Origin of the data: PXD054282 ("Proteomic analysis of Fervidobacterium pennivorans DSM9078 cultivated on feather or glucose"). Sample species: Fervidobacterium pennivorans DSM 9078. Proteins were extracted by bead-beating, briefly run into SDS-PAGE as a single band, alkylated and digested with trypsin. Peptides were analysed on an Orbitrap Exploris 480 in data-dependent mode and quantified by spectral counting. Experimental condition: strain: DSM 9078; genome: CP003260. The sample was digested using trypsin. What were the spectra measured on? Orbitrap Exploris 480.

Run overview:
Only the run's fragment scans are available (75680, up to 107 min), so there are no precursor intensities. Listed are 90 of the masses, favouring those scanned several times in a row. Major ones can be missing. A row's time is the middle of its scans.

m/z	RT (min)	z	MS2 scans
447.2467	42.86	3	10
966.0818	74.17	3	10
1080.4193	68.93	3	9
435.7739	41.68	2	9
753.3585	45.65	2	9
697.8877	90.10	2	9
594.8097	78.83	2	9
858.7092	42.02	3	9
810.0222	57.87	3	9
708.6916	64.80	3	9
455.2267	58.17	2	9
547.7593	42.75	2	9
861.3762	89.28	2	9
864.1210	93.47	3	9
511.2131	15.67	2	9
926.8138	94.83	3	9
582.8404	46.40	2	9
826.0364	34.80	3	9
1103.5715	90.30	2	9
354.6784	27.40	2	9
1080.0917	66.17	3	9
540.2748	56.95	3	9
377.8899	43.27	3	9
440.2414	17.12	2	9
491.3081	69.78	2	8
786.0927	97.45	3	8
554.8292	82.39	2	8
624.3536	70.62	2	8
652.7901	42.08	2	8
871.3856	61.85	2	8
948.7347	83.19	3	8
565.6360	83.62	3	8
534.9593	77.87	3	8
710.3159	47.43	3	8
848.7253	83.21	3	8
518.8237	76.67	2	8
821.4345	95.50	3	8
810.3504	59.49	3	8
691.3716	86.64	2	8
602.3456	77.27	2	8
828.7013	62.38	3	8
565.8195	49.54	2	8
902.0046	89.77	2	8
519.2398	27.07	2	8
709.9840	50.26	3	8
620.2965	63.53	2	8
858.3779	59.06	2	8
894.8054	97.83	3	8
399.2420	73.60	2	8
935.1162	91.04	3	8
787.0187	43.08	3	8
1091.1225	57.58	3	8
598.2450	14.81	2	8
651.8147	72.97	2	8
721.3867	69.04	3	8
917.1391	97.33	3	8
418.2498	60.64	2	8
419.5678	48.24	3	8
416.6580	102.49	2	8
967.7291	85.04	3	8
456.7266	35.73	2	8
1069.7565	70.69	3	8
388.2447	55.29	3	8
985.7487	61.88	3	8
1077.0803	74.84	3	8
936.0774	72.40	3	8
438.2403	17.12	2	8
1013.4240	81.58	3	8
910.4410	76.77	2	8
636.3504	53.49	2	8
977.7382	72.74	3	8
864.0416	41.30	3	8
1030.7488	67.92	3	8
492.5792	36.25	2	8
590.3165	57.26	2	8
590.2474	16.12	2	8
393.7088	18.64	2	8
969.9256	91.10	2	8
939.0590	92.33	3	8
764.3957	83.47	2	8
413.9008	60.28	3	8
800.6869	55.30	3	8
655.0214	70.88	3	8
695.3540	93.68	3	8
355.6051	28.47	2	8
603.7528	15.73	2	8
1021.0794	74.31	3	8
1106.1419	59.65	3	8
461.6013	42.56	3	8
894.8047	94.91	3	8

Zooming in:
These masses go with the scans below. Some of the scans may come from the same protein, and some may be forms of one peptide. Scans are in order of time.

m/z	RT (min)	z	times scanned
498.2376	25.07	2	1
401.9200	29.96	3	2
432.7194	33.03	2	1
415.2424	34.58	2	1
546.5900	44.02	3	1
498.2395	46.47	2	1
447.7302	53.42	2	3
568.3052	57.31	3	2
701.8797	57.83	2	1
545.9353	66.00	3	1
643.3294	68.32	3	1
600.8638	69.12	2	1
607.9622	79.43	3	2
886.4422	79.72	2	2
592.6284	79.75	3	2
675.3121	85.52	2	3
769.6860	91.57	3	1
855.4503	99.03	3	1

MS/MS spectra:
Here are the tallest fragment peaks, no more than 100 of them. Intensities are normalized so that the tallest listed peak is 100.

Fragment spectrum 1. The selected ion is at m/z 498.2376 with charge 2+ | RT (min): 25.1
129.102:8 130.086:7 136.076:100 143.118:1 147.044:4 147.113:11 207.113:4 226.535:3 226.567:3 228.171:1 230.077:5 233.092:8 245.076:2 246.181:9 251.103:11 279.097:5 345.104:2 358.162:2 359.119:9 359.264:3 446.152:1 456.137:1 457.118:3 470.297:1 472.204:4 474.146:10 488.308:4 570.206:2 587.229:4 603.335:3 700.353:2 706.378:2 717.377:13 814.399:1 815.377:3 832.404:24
Assignment: YDNDEIVK
Match confidence: firm
Lower-ranked matches: none found
From: ABC-type dipeptide transport system, periplasmic component (Ferpe_0409, H9UAK6)
Fragment ions: 129.102: y1-H2O+, 130.086: y1-NH3+, 136.076: Y immonium, 147.113: y1+, 228.171: y2-H2O+, 230.077: DN internal, 245.076: DE internal, 246.181: y2+, 251.103: a2+, 279.097: b2+, 345.104: DND internal, 358.162: DEI internal, 359.119: NDE internal, 359.264: y3+, 470.297: y4-H2O+, 472.204: NDEI internal, 474.146: DNDE internal, 488.308: y4+, 603.335: y5+, 700.353: y6-NH3+, 717.377: y6+, 814.399: y7-H2O+, 815.377: y7-NH3+, 832.404: y7+

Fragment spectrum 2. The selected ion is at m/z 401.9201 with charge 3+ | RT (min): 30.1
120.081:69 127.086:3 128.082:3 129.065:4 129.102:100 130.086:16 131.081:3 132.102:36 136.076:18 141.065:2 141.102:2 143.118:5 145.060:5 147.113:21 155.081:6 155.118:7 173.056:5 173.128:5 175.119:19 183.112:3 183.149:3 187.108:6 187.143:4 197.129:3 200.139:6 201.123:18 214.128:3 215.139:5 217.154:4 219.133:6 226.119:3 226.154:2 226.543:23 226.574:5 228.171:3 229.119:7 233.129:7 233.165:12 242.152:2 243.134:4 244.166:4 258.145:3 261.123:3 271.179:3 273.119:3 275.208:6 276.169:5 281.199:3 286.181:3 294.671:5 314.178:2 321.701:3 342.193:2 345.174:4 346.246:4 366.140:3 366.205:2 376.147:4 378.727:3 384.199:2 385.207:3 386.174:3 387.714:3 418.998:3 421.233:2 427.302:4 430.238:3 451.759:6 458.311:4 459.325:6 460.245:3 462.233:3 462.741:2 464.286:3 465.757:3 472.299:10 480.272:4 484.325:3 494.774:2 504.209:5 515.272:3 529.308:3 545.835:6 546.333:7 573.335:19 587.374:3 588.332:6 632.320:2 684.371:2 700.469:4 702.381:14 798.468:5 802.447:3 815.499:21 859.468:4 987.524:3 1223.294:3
Assignment: IFKDLQLAKK
Match confidence: firm
Lower-ranked matches: none found
From: ABC-type dipeptide transport system, periplasmic component (Ferpe_0409, H9UAK6)
Fragment ions: 120.081: F immonium, 129.102: y1-H2O+, 130.086: y1-NH3+, 147.113: y1+, 233.165: a2+, 275.208: y2+, 346.246: y3+, 459.325: y4+, 472.299: y8++, 545.835: y9++, 546.333: y9++ isotope, 700.469: y6+, 798.468: y7-NH3+, 815.499: y7+

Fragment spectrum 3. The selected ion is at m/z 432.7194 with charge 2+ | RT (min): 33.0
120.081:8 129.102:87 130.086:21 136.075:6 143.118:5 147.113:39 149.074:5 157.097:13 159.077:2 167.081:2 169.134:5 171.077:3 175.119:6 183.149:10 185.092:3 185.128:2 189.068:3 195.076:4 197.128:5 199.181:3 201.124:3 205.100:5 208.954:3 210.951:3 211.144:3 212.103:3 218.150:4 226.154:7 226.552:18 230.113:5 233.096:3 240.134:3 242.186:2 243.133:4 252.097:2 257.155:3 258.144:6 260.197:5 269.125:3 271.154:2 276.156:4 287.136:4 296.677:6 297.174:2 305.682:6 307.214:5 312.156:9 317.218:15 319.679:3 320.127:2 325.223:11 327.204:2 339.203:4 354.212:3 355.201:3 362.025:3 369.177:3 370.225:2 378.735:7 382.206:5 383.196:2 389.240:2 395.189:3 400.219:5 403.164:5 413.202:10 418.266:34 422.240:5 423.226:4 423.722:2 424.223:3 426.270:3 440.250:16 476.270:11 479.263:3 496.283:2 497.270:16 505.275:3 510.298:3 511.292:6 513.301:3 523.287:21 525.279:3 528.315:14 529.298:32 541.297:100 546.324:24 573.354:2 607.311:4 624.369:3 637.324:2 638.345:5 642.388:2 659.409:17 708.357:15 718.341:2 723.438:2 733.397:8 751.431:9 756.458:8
Assignment: MC(cam)ELIAK
Match confidence: speculative
Lower-ranked matches: none found
From: ABC-type dipeptide transport system, periplasmic component (Ferpe_0409, H9UAK6), if the peptide is right
Fragment ions: 129.102: y1-H2O+, 130.086: y1-NH3+, 147.113: y1+, 201.124: y2-NH3+, 218.150: y2+, 423.722: p-H2O++, 573.354: y5+, 718.341: b6+, 733.397: y6+

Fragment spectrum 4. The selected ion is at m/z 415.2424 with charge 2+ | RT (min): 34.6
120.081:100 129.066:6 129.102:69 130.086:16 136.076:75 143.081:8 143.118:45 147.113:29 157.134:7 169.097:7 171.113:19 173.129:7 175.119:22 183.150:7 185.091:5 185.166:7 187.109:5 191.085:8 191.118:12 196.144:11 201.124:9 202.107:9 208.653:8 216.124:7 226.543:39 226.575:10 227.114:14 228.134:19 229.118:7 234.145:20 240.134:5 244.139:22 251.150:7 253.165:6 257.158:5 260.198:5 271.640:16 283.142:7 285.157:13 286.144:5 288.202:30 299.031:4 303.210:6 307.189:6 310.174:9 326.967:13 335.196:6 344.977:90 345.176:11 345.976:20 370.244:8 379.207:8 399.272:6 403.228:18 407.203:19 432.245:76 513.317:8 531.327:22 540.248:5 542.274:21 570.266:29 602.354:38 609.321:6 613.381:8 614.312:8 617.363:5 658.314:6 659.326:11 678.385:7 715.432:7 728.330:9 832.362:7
Assignment: GGLGIPTSK
Match confidence: firm
Lower-ranked matches: none found
From: ABC-type dipeptide transport system, periplasmic component (Ferpe_0409, H9UAK6)
Fragment ions: 129.102: y1-H2O+, 130.086: y1-NH3+, 147.113: y1+, 228.134: b3+, 234.145: y2+, 285.157: b4+, 335.196: y3+, 432.245: y4+, 602.354: y6+, 715.432: y7+

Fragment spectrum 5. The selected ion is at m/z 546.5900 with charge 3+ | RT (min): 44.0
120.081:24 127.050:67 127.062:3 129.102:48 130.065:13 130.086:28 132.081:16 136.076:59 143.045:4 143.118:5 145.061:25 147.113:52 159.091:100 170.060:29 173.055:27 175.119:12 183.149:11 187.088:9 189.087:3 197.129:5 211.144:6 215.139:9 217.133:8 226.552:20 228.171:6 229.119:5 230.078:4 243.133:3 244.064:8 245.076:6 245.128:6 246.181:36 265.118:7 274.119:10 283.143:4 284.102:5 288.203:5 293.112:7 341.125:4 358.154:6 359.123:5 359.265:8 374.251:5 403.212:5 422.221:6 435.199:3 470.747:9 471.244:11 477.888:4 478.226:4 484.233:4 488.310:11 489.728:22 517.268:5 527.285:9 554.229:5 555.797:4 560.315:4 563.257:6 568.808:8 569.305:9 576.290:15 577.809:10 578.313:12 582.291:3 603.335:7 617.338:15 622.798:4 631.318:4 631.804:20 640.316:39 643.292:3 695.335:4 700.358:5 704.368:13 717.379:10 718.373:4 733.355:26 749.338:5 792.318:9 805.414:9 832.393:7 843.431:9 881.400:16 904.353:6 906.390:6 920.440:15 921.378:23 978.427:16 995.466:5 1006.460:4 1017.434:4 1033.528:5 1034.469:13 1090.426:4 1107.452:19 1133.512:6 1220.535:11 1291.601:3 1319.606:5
Against scan 1, the neutral mass is about 642.29 Da heavier. Recurring here: that scan's y1+, y2+, y3+, y4+, y5+ and y6+. Shifted by that mass: scan 1's b2+ to 921.378 (b7+ here).
Assignment: GDWQRYDNDEIVK
Match confidence: firm
Lower-ranked matches: none found
From: ABC-type dipeptide transport system, periplasmic component (Ferpe_0409, H9UAK6)
Fragment ions: 129.102: y1-H2O+, 130.086: y1-NH3+, 136.076: Y immonium, 145.061: a2+, 147.113: y1+, 159.091: W immonium, 173.055: b2+, 215.139: EI-CO internal, 228.171: y2-H2O+, 230.078: DN internal, 243.133: EI internal, 245.076: DE internal, 246.181: y2+, 341.125: b3-H2O+, 359.265: y3+, 435.199: RYD internal, 471.244: WQR internal, 488.310: y4+, 489.728: y8-NH3++, 563.257: QRYD internal, 576.290: y9++, 603.335: y5+, 631.318: y10-H2O++, 631.804: y10-NH3++, 640.316: y10++, 643.292: b5+, 700.358: y6-NH3+, 717.379: y6+, 733.355: y11++, 904.353: b7-NH3+, 921.378: b7+, 995.466: y8+

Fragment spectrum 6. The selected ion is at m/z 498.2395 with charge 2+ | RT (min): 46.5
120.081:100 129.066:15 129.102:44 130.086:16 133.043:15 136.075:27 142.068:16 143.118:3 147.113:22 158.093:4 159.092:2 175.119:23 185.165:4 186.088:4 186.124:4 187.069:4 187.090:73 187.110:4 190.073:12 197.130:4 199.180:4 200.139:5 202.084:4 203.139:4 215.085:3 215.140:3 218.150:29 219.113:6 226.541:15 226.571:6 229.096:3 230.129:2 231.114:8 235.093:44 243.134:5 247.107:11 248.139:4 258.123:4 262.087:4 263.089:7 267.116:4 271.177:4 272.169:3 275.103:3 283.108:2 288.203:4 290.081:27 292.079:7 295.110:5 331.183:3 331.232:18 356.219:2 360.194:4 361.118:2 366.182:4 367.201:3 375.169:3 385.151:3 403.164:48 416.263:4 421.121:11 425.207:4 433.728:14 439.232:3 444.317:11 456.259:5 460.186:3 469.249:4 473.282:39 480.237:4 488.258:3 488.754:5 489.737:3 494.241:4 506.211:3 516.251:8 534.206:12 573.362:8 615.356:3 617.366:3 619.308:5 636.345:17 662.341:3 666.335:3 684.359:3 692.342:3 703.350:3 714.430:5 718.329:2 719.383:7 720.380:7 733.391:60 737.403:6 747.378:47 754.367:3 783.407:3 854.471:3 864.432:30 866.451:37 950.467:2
Assignment: MMC(cam)ELIAK
Match confidence: firm
Lower-ranked matches: none found
From: ABC-type dipeptide transport system, periplasmic component (Ferpe_0409, H9UAK6)
Fragment ions: 129.102: y1-H2O+, 130.086: y1-NH3+, 133.043: C(cam) immonium, 147.113: y1+, 200.139: y2-H2O+, 218.150: y2+, 235.093: a2+, 263.089: b2+, 331.232: y3+, 356.219: ELI internal, 367.201: y6++, 385.151: C(cam)EL-H2O internal, 403.164: C(cam)EL internal, 421.121: MC(cam)E internal, 444.317: y4+, 516.251: C(cam)ELI internal, 534.206: MC(cam)EL internal, 573.362: y5+, 733.391: y6+, 864.432: y7+

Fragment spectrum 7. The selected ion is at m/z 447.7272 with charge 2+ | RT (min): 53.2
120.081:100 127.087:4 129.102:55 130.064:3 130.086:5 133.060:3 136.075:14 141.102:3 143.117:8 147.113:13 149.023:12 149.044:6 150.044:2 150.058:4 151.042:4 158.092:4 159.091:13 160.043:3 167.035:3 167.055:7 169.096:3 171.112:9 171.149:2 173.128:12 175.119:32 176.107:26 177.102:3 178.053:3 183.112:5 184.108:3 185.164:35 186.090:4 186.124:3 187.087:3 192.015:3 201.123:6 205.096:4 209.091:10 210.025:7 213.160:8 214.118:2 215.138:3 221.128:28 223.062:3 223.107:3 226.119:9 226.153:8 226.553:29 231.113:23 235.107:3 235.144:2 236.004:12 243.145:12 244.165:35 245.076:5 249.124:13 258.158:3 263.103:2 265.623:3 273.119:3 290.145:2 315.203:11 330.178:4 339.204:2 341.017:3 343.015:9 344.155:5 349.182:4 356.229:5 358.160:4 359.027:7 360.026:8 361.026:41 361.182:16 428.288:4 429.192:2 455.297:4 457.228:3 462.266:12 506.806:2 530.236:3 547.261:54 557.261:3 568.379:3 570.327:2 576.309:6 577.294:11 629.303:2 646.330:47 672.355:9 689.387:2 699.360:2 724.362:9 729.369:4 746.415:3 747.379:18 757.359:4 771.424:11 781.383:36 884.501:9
Assignment: FTVWADR
Match confidence: firm
Lower-ranked matches: none found
From: ABC-type dipeptide transport system, periplasmic component (Ferpe_0409, H9UAK6)
Fragment ions: 120.081: F immonium, 158.092: y1-NH3+, 159.091: W immonium, 175.119: y1+, 221.128: a2+, 231.113: b2-H2O+, 249.124: b2+, 265.623: y4-NH3++, 273.119: y2-NH3+, 290.145: y2+, 330.178: b3-H2O+, 344.155: y3-NH3+, 361.182: y3+, 530.236: y4-NH3+, 547.261: y4+, 629.303: y5-NH3+, 646.330: y5+, 729.369: y6-H2O+, 747.379: y6+

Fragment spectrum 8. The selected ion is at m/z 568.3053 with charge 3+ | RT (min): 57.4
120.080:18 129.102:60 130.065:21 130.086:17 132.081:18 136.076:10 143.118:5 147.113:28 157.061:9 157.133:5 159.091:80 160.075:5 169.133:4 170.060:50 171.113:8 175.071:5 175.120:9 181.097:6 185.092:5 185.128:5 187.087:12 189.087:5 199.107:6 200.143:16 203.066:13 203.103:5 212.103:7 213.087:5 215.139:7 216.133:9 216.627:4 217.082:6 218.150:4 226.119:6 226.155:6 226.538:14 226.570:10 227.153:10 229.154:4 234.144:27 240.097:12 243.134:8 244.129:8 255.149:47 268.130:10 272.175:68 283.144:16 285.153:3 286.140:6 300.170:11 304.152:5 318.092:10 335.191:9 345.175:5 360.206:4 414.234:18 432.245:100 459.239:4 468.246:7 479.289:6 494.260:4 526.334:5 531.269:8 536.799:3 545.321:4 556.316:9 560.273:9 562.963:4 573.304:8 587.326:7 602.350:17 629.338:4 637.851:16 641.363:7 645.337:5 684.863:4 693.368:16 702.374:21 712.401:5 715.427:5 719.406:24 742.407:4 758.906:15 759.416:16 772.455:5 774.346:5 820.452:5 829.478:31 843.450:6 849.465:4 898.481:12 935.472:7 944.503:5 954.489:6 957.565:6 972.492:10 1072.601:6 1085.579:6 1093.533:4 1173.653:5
Relative to scan 4, this peptide measures about 873.42 Da heavier. Shared peaks include scan 4's y1+, y2+, y3+, y4+, y6+ and y7+.
Assignment: WLETTDKGGLGIPTSK
Match confidence: firm
Lower-ranked matches: none found
From: ABC-type dipeptide transport system, periplasmic component (Ferpe_0409, H9UAK6)
Fragment ions: 129.102: y1-H2O+, 130.086: y1-NH3+, 143.118: GL-CO internal, 147.113: y1+, 159.091: W immonium, 171.113: GL internal, 181.097: PT-H2O internal, 185.092: TT-H2O internal, 189.087: TS internal, 199.107: PT internal, 203.103: TT internal, 215.139: LE-CO internal, 216.133: y2-H2O+, 216.627: y4++, 217.082: TD internal, 234.144: y2+, 243.134: LE internal, 244.129: DK internal, 268.130: PTS-H2O internal, 272.175: a2+, 285.153: GGLG internal, 286.140: PTS internal, 300.170: b2+, 335.191: y3+, 345.175: TDK internal, 414.234: y4-H2O+, 432.245: y4+, 479.289: y10++, 536.799: y11++, 545.321: y5+, 587.326: y12++, 602.350: y6+, 629.338: y13-NH3++, 637.851: y13++, 684.863: b13++, 693.368: y14-H2O++, 702.374: y14++, 715.427: y7+, 758.906: y15++, 772.455: y8+, 829.478: y9+, 957.565: y10+, 1072.601: y11+, 1173.653: y12+

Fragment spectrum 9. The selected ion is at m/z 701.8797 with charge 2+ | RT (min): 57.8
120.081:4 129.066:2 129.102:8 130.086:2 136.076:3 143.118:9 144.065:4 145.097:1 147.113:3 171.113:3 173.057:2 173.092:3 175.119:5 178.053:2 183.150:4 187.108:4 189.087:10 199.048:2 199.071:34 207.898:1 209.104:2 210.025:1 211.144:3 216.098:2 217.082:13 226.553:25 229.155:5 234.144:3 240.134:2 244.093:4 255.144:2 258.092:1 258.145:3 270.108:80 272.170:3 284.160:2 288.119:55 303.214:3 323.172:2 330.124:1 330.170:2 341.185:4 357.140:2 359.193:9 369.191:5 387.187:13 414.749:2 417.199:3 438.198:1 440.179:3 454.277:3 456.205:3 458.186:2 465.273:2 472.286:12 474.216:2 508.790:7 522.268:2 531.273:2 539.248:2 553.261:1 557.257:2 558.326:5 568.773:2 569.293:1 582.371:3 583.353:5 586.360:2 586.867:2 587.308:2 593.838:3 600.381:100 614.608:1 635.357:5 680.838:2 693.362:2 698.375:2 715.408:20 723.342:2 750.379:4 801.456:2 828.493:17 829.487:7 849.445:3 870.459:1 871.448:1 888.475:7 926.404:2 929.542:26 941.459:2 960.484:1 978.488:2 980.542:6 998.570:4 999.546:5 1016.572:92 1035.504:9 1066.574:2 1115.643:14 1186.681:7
Assignment: DTAVSTLDPTVRK
Match confidence: firm
Lower-ranked matches: none found
From: ABC-type dipeptide transport system, periplasmic component (Ferpe_0409, H9UAK6)
Fragment ions: 129.102: y1-H2O+, 130.086: y1-NH3+, 143.118: AV-CO internal, 145.097: TA-CO internal, 147.113: y1+, 171.113: AV internal, 173.092: TA internal, 187.108: VS internal, 189.087: a2+, 199.071: b2-H2O+, 217.082: b2+, 240.134: AVS-H2O internal, 258.145: AVS internal, 270.108: b3-H2O+, 288.119: b3+, 303.214: y2+, 359.193: a4+, 387.187: b4+, 414.749: y7++, 417.199: STLD internal, 454.277: PTVR internal, 456.205: b5-H2O+, 465.273: y8++, 474.216: b5+, 508.790: y9++, 557.257: b6-H2O+, 558.326: y10++, 582.371: y5-H2O+, 583.353: y5-NH3+, 593.838: y11++, 600.381: y5+, 635.357: y12-H2O++, 693.362: p-NH3++, 698.375: y6-NH3+, 715.408: y6+, 828.493: y7+, 929.542: y8+, 998.570: y9-H2O+, 999.546: y9-NH3+, 1016.572: y9+, 1115.643: y10+, 1186.681: y11+

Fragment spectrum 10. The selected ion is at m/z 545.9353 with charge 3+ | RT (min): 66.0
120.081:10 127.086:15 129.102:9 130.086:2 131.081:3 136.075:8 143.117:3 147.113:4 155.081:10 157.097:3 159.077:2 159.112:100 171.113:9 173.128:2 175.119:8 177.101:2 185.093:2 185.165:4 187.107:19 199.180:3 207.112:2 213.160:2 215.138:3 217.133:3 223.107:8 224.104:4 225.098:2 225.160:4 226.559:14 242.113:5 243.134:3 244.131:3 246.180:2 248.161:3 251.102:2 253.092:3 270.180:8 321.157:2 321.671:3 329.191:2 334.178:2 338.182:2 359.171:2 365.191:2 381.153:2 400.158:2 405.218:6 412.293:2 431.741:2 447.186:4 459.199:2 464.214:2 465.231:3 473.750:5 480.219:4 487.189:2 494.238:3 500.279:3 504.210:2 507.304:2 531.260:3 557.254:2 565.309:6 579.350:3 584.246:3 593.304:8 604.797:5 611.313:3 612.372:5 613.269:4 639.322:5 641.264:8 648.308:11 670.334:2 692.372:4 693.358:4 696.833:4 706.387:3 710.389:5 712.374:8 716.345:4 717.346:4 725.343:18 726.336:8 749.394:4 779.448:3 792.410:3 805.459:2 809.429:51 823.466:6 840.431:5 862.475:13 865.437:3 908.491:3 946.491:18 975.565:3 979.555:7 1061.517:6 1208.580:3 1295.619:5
Assignment: SVGPSFDHPFNIYR
Match confidence: firm
Lower-ranked matches: none found
From: ABC-type dipeptide transport system, periplasmic component (Ferpe_0409, H9UAK6)
Fragment ions: 120.081: F immonium, 127.086: GP-CO internal, 129.102: VG-CO internal, 136.075: Y immonium, 155.081: GP internal, 157.097: VG internal, 159.112: a2+, 175.119: y1+, 185.093: PS internal, 187.107: b2+, 224.104: GPS-H2O internal, 225.098: DH-CO internal, 242.113: GPS internal, 244.131: b3+, 253.092: DH internal, 321.157: y2-NH3+, 338.182: y2+, 359.171: PFN internal, 400.158: FDH internal, 405.218: y6++, 447.186: PSFD internal, 465.231: y7-NH3++, 473.750: y7++, 487.189: SFDH internal, 531.260: y8++, 565.309: y4+, 584.246: PSFDH internal, 604.797: y9++, 648.308: y10++, 696.833: y11++, 712.374: y5+, 716.345: y12-H2O++, 725.343: y12++, 792.410: y6-NH3+, 809.429: y6+, 946.491: y7+, 1061.517: y8+, 1208.580: y9+, 1295.619: y10+

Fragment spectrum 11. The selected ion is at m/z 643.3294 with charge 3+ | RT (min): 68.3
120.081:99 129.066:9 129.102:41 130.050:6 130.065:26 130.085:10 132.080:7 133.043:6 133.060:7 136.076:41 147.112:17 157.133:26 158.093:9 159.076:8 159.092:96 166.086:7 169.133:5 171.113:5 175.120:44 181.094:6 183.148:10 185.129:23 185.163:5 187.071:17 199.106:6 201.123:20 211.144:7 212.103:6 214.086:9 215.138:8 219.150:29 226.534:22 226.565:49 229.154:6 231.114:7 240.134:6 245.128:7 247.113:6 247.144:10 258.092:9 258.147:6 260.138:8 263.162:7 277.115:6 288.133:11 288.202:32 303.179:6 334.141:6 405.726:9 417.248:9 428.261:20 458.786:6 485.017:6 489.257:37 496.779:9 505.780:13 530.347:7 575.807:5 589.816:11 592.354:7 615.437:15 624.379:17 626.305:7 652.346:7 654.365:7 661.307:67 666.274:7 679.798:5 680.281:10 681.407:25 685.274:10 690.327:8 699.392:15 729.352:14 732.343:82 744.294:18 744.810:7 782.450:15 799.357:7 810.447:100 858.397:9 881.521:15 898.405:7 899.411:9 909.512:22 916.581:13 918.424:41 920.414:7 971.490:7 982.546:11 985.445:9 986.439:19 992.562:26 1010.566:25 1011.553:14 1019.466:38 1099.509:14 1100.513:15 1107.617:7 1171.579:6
Assignment: RLSAPVGEVTWAGDWQR
Match confidence: firm
Lower-ranked matches: none found
From: ABC-type dipeptide transport system, periplasmic component (Ferpe_0409, H9UAK6)
Fragment ions: 129.066: AG internal, 158.093: y1-NH3+, 159.076: SA internal, 159.092: W immonium, 175.120: y1+, 187.071: GE internal, 201.123: LS internal, 245.128: y3++, 260.138: TW-CO internal, 263.162: b5++, 288.133: TW internal, 303.179: y2+, 405.726: b8++, 428.261: b4+, 489.257: y3+, 496.779: b10-H2O++, 505.780: b10++, 589.816: b11-H2O++, 624.379: b6+, 661.307: y5+, 681.407: b7+, 732.343: y6+, 782.450: a8+, 810.447: b8+, 881.521: a9+, 909.512: b9+, 918.424: y7+, 992.562: b10-H2O+, 1010.566: b10+, 1019.466: y8+, 1100.513: y9-H2O+

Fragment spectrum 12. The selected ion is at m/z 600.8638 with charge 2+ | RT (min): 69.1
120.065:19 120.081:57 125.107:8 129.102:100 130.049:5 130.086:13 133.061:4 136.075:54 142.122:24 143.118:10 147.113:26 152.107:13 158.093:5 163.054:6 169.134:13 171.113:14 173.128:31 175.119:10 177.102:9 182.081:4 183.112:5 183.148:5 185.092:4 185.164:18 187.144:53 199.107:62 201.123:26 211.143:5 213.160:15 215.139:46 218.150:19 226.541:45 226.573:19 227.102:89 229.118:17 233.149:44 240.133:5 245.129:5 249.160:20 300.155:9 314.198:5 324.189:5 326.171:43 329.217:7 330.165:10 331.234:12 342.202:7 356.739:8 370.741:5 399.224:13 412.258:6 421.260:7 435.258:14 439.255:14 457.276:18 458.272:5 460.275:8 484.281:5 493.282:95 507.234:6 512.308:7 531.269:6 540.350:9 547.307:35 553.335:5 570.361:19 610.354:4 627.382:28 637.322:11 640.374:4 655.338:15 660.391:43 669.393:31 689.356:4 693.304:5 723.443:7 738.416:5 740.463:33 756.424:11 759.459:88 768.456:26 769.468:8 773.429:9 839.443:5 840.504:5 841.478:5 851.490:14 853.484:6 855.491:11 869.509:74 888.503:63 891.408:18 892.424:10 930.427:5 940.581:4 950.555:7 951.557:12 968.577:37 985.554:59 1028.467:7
Assignment: SLKQIGIEVIT
Match confidence: firm
Lower-ranked matches: none found
From: ABC-type dipeptide transport system, periplasmic component (Ferpe_0409, H9UAK6)
Fragment ions: 120.065: y1+, 173.128: a2+, 183.112: b2-H2O+, 201.123: b2+, 215.139: y2-H2O+, 233.149: y2+, 300.155: GIE internal, 314.198: b6++, 324.189: IEV-H2O internal, 329.217: b3+, 342.202: IEV internal, 399.224: GIEV internal, 412.258: QIGI internal, 435.258: b8++, 457.276: b4+, 553.335: b5-NH3+, 570.361: b5+, 610.354: b6-NH3+, 627.382: b6+, 723.443: b7-NH3+, 740.463: b7+, 851.490: b8-H2O+, 869.509: b8+, 940.581: a9+, 951.557: b9-NH3+, 968.577: b9+

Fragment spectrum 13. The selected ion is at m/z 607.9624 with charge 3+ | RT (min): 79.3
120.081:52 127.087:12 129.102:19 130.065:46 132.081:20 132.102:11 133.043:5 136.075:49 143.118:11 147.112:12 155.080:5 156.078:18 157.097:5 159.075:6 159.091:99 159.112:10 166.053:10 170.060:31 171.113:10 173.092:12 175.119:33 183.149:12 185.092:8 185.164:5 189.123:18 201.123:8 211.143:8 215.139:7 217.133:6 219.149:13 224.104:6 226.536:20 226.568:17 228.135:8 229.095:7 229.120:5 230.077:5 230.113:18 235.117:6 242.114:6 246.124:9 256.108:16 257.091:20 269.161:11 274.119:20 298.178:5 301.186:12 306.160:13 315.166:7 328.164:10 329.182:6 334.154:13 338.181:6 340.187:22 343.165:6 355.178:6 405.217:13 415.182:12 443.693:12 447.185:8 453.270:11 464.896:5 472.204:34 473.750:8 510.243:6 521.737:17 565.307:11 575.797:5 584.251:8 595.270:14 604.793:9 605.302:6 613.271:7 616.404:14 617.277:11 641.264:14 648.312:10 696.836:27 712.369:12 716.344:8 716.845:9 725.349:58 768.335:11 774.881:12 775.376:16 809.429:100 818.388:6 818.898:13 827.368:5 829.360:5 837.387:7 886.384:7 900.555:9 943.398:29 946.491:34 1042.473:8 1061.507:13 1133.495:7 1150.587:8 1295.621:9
Against scan 10, the neutral mass is about 186.08 Da heavier. Recurring here: scan 10's y7+, y7++, y8+, y9++, y10+, y10++, y11++ and y12++.
Assignment: WSVGPSFDHPFNIYR
Match confidence: firm
Lower-ranked matches: none found
From: ABC-type dipeptide transport system, periplasmic component (Ferpe_0409, H9UAK6)
Fragment ions: 120.081: F immonium, 127.087: GP-CO internal, 129.102: VG-CO internal, 136.075: Y immonium, 155.080: GP internal, 157.097: VG internal, 159.091: W immonium, 175.119: y1+, 185.092: PS internal, 224.104: GPS-H2O internal, 228.135: NI internal, 235.117: HP internal, 242.114: GPS internal, 246.124: a2+, 256.108: b2-H2O+, 274.119: b2+, 338.181: y2+, 355.178: b3-H2O+, 405.217: y6++, 447.185: PSFD internal, 473.750: y7++, 565.307: y4+, 604.793: y9++, 648.312: y10++, 696.836: y11++, 712.369: y5+, 716.344: y12-H2O++, 716.845: y12-NH3++, 725.349: y12++, 774.881: y13++, 775.376: y13++ isotope, 809.429: y6+, 818.388: y14++, 946.491: y7+, 1061.507: y8+, 1295.621: y10+

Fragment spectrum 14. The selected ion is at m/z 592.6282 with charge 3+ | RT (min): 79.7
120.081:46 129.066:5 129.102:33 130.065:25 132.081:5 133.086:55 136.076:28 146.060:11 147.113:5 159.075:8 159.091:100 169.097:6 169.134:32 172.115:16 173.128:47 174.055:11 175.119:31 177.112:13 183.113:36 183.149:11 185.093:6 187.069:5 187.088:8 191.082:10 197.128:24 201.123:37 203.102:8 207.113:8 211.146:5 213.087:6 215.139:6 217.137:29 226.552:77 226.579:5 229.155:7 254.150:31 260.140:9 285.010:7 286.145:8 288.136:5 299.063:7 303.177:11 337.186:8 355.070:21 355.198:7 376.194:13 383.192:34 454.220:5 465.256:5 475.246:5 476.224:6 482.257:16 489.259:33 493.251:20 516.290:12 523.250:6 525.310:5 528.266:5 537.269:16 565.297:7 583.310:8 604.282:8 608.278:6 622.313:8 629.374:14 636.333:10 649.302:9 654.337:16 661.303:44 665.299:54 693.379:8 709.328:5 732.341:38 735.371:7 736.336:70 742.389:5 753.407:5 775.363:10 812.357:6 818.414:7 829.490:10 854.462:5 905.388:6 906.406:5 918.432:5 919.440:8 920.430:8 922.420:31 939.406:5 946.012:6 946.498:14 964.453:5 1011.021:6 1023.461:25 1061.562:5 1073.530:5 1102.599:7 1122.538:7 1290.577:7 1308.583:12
Assignment: LSAPVGEVTWAGDW(kyn)QR
Match confidence: good
Lower-ranked matches: none found
From: ABC-type dipeptide transport system, periplasmic component (Ferpe_0409, H9UAK6)
Fragment ions: 159.091: W immonium, 173.128: a2+, 175.119: y1+, 183.113: b2-H2O+, 201.123: b2+, 254.150: b3-H2O+, 303.177: y2+, 355.198: SAPV internal, 383.192: PVGE internal, 476.224: y3-NH3+, 482.257: PVGEV internal, 493.251: y3+, 583.310: PVGEVT internal, 608.278: y4+, 636.333: b7-H2O+, 654.337: b7+, 665.299: y5+, 736.336: y6+, 753.407: b8+, 854.462: b9+, 905.388: y7-NH3+, 922.420: y7+, 1023.461: y8+, 1122.538: y9+, 1290.577: y11-H2O+, 1308.583: y11+

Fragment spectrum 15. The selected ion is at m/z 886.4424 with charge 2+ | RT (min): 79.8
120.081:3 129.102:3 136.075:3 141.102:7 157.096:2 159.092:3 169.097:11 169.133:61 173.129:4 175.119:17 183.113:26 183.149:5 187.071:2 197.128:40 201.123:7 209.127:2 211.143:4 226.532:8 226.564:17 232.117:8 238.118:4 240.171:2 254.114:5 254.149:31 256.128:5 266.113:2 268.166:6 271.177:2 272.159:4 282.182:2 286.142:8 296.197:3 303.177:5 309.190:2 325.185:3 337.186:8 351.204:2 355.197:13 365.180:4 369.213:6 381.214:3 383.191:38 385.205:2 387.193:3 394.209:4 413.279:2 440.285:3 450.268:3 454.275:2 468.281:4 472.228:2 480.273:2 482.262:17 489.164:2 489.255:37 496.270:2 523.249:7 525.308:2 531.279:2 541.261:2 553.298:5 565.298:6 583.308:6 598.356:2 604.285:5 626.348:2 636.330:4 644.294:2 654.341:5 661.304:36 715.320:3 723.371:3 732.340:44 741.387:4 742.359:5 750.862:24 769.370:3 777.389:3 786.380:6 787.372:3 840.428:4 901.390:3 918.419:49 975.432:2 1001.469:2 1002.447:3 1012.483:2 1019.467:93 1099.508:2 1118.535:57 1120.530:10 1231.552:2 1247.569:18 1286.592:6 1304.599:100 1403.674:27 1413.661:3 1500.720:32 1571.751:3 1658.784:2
Relative to scan 14, the neutral mass is about 3.99 Da lighter. Recurring here: scan 14's b2+, b7+, y1+ and y2+. Shifted by that mass: that scan's y3+ to 489.255, y4+ to 604.285, y5+ to 661.304, y6+ to 732.340, y7+ to 918.419.
Assignment: LSAPVGEVTWAGDWQR
Match confidence: firm
Lower-ranked matches: none found
From: ABC-type dipeptide transport system, periplasmic component (Ferpe_0409, H9UAK6)
Fragment ions: 129.102: VG-CO internal, 141.102: AP-CO internal, 157.096: VG internal, 159.092: W immonium, 169.097: AP internal, 169.133: PV-CO internal, 173.129: a2+, 175.119: y1+, 183.113: b2-H2O+, 187.071: GE internal, 197.128: PV internal, 201.123: b2+, 238.118: SAP-H2O internal, 254.149: b3-H2O+, 256.128: SAP internal, 268.166: APV internal, 272.159: b3+, 286.142: VGE internal, 303.177: y2+, 325.185: APVG internal, 351.204: b4-H2O+, 355.197: SAPV internal, 369.213: b4+, 383.191: PVGE internal, 385.205: VGEV internal, 440.285: a5+, 450.268: b5-H2O+, 468.281: b5+, 472.228: y3-NH3+, 482.262: PVGEV internal, 489.255: y3+, 525.308: b6+, 583.308: PVGEVT internal, 604.285: y4+, 626.348: a7+, 636.330: b7-H2O+, 644.294: y11-NH3++, 654.341: b7+, 661.304: y5+, 715.320: y6-NH3+, 732.340: y6+, 750.862: y13++, 786.380: y14++, 901.390: y7-NH3+, 918.419: y7+, 1002.447: y8-NH3+, 1019.467: y8+, 1118.535: y9+, 1247.569: y10+, 1286.592: y11-H2O+, 1304.599: y11+, 1403.674: y12+, 1500.720: y13+, 1571.751: y14+, 1658.784: y15+

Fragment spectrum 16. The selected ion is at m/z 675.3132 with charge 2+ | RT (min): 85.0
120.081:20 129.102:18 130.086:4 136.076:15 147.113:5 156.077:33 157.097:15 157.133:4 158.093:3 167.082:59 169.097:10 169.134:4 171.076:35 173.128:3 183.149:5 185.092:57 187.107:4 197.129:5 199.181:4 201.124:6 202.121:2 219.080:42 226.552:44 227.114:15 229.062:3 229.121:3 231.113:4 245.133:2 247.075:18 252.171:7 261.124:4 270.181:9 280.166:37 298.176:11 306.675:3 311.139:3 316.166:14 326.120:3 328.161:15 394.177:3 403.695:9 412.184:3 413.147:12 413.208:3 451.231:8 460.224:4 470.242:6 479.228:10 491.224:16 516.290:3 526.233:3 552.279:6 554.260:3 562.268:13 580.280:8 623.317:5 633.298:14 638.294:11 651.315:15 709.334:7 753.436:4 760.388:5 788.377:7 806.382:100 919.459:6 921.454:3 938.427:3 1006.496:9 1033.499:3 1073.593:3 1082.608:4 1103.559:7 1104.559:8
Assignment: DMPSIPAFYTAH
Match confidence: firm
Lower-ranked matches: none found
From: ABC-type dipeptide transport system, periplasmic component (Ferpe_0409, H9UAK6)
Fragment ions: 120.081: F immonium, 136.076: Y immonium, 156.077: y1+, 157.097: PS-CO internal, 167.082: PS-H2O internal, 169.097: PA internal, 173.128: SI-CO internal, 185.092: PS internal, 201.124: SI internal, 219.080: a2+, 227.114: y2+, 229.062: b2-H2O+, 247.075: b2+, 280.166: PSI-H2O internal, 298.176: PSI internal, 311.139: FY internal, 316.166: PAF internal, 326.120: b3-H2O+, 328.161: y3+, 394.177: FYT-H2O internal, 403.695: y7++, 412.184: FYT internal, 413.147: b4-H2O+, 451.231: y8-H2O++, 479.228: PAFY internal, 491.224: y4+, 526.233: b5-H2O+, 552.279: y10++, 580.280: PAFYT internal, 638.294: y5+, 651.315: PAFYTA internal, 709.334: y6+, 788.377: y7-H2O+, 806.382: y7+, 919.459: y8+, 1006.496: y9+, 1103.559: y10+, 1104.559: y10+ isotope

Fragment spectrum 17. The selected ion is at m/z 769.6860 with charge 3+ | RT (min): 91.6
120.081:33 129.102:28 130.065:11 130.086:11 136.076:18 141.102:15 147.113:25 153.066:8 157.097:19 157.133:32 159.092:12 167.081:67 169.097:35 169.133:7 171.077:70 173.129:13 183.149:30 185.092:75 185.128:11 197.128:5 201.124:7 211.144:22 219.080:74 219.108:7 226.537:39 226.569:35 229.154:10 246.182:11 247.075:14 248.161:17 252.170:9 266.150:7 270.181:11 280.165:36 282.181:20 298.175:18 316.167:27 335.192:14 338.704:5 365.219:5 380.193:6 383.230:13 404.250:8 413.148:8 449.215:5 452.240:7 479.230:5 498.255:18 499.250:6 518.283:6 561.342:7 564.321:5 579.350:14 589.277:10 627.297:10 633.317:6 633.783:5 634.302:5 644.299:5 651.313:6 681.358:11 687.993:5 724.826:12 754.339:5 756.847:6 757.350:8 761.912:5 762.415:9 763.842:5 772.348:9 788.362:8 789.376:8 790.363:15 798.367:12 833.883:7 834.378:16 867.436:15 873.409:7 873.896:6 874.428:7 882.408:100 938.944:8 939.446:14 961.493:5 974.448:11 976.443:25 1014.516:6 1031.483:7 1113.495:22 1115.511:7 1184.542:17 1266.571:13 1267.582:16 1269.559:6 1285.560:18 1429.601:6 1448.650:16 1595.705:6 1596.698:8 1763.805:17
Against scan 16, the neutral mass is about 957.42 Da heavier. Recurring here: scan 16's b2+. Moved by the same mass: scan 16's y1+ to 1113.495 (y8+ here), y2+ to 1184.542 (y9+ here), y4+ to 1448.650 (y11+ here), y5+ to 1595.705 (y12+ here), y7+ to 1763.805 (y14+ here).
Assignment: DMPSIPAFYTAHWYEYSTK
Match confidence: firm
Lower-ranked matches: none found
From: ABC-type dipeptide transport system, periplasmic component (Ferpe_0409, H9UAK6)
Fragment ions: 120.081: F immonium, 129.102: y1-H2O+, 130.086: y1-NH3+, 136.076: Y immonium, 147.113: y1+, 159.092: y3-H2O++, 219.080: a2+, 247.075: b2+, 248.161: y2+, 280.165: PSI-H2O internal, 282.181: IPA internal, 298.175: PSI internal, 316.167: PAF internal, 335.192: y3+, 413.148: b4-H2O+, 479.230: PAFY internal, 498.255: y4+, 627.297: y5+, 651.313: PAFYTA internal, 724.826: y11++, 772.348: y6-H2O+, 790.363: y6+, 798.367: y12++, 833.883: y13++, 873.409: y14-H2O++, 873.896: y14-NH3++, 882.408: y14++, 938.944: y15++, 939.446: y15++ isotope, 976.443: y7+, 1113.495: y8+, 1184.542: y9+, 1267.582: y10-H2O+, 1448.650: y11+, 1595.705: y12+, 1596.698: y12+ isotope, 1763.805: y14+

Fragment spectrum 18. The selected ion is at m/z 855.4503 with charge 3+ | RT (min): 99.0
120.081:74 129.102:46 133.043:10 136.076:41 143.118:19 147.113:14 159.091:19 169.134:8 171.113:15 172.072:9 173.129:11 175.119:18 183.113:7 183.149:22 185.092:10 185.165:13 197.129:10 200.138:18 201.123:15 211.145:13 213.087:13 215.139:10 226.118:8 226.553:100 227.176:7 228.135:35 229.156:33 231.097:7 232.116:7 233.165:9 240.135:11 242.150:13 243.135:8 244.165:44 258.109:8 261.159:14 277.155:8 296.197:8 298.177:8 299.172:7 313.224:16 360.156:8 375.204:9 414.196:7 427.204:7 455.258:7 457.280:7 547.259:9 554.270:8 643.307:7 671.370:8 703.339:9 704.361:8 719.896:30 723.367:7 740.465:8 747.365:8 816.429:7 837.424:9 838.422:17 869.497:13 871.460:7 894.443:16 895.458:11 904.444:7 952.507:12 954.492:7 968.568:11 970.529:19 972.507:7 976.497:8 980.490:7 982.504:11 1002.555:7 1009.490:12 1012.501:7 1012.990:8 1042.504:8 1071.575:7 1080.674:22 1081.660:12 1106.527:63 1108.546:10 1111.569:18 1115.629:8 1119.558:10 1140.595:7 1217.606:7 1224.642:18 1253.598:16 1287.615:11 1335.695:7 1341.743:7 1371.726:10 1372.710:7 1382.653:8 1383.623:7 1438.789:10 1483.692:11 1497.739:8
Compared with scan 12, the neutral mass is about 1363.62 Da heavier. Recurring here: scan 12's b2+, b4+, b7+, b8+ and b9+. Moved by the same mass: that scan's y1+ to 1483.692 (y12+ here).
Assignment: SLKQIGIEVITEFPDFTVWADR
Match confidence: firm
Lower-ranked matches: none found
From: ABC-type dipeptide transport system, periplasmic component (Ferpe_0409, H9UAK6)
Fragment ions: 120.081: F immonium, 159.091: W immonium, 173.129: a2+, 175.119: y1+, 183.113: b2-H2O+, 201.123: b2+, 299.172: QIG internal, 360.156: FPD internal, 457.280: b4+, 547.259: y4+, 740.465: b7+, 747.365: y6+, 869.497: b8+, 894.443: y7+, 904.444: y15-NH3++, 968.568: b9+, 1009.490: y8+, 1081.660: b10+, 1106.527: y9+, 1253.598: y10+, 1382.653: y11+, 1483.692: y12+

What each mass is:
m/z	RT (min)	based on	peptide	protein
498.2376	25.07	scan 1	YDNDEIVK	ABC-type dipeptide transport system, periplasmic component (H9UAK6)
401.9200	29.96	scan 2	IFKDLQLAKK	ABC-type dipeptide transport system, periplasmic component (H9UAK6)
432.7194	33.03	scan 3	MC(cam)ELIAK (only a guess)	ABC-type dipeptide transport system, periplasmic component (H9UAK6), if the peptide is right
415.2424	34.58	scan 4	GGLGIPTSK	ABC-type dipeptide transport system, periplasmic component (H9UAK6)
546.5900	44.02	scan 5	GDWQRYDNDEIVK	ABC-type dipeptide transport system, periplasmic component (H9UAK6)
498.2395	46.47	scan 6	MMC(cam)ELIAK	ABC-type dipeptide transport system, periplasmic component (H9UAK6)
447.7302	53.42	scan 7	FTVWADR	ABC-type dipeptide transport system, periplasmic component (H9UAK6)
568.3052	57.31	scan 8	WLETTDKGGLGIPTSK	ABC-type dipeptide transport system, periplasmic component (H9UAK6)
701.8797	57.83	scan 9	DTAVSTLDPTVRK	ABC-type dipeptide transport system, periplasmic component (H9UAK6)
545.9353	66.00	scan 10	SVGPSFDHPFNIYR	ABC-type dipeptide transport system, periplasmic component (H9UAK6)
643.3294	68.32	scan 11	RLSAPVGEVTWAGDWQR	ABC-type dipeptide transport system, periplasmic component (H9UAK6)
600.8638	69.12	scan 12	SLKQIGIEVIT	ABC-type dipeptide transport system, periplasmic component (H9UAK6)
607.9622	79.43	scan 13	WSVGPSFDHPFNIYR	ABC-type dipeptide transport system, periplasmic component (H9UAK6)
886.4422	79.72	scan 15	LSAPVGEVTWAGDWQR	ABC-type dipeptide transport system, periplasmic component (H9UAK6)
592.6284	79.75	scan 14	LSAPVGEVTWAGDW(kyn)QR	ABC-type dipeptide transport system, periplasmic component (H9UAK6)
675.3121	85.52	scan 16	DMPSIPAFYTAH	ABC-type dipeptide transport system, periplasmic component (H9UAK6)
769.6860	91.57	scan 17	DMPSIPAFYTAHWYEYSTK	ABC-type dipeptide transport system, periplasmic component (H9UAK6)
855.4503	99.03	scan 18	SLKQIGIEVITEFPDFTVWADR	ABC-type dipeptide transport system, periplasmic component (H9UAK6)

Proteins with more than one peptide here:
- Scans 1, 2, 4, 5, 6, 7, 8, 9, 10, 11, 12, 13, 14, 15, 16, 17 and 18: 16 peptides of ABC-type dipeptide transport system, periplasmic component (Ferpe_0409, H9UAK6). These scans cover residues 406-435, 447-461, 467-491, 494-506, 519-537 and 579-604 of its 604 residues. Scan 3 may belong here too.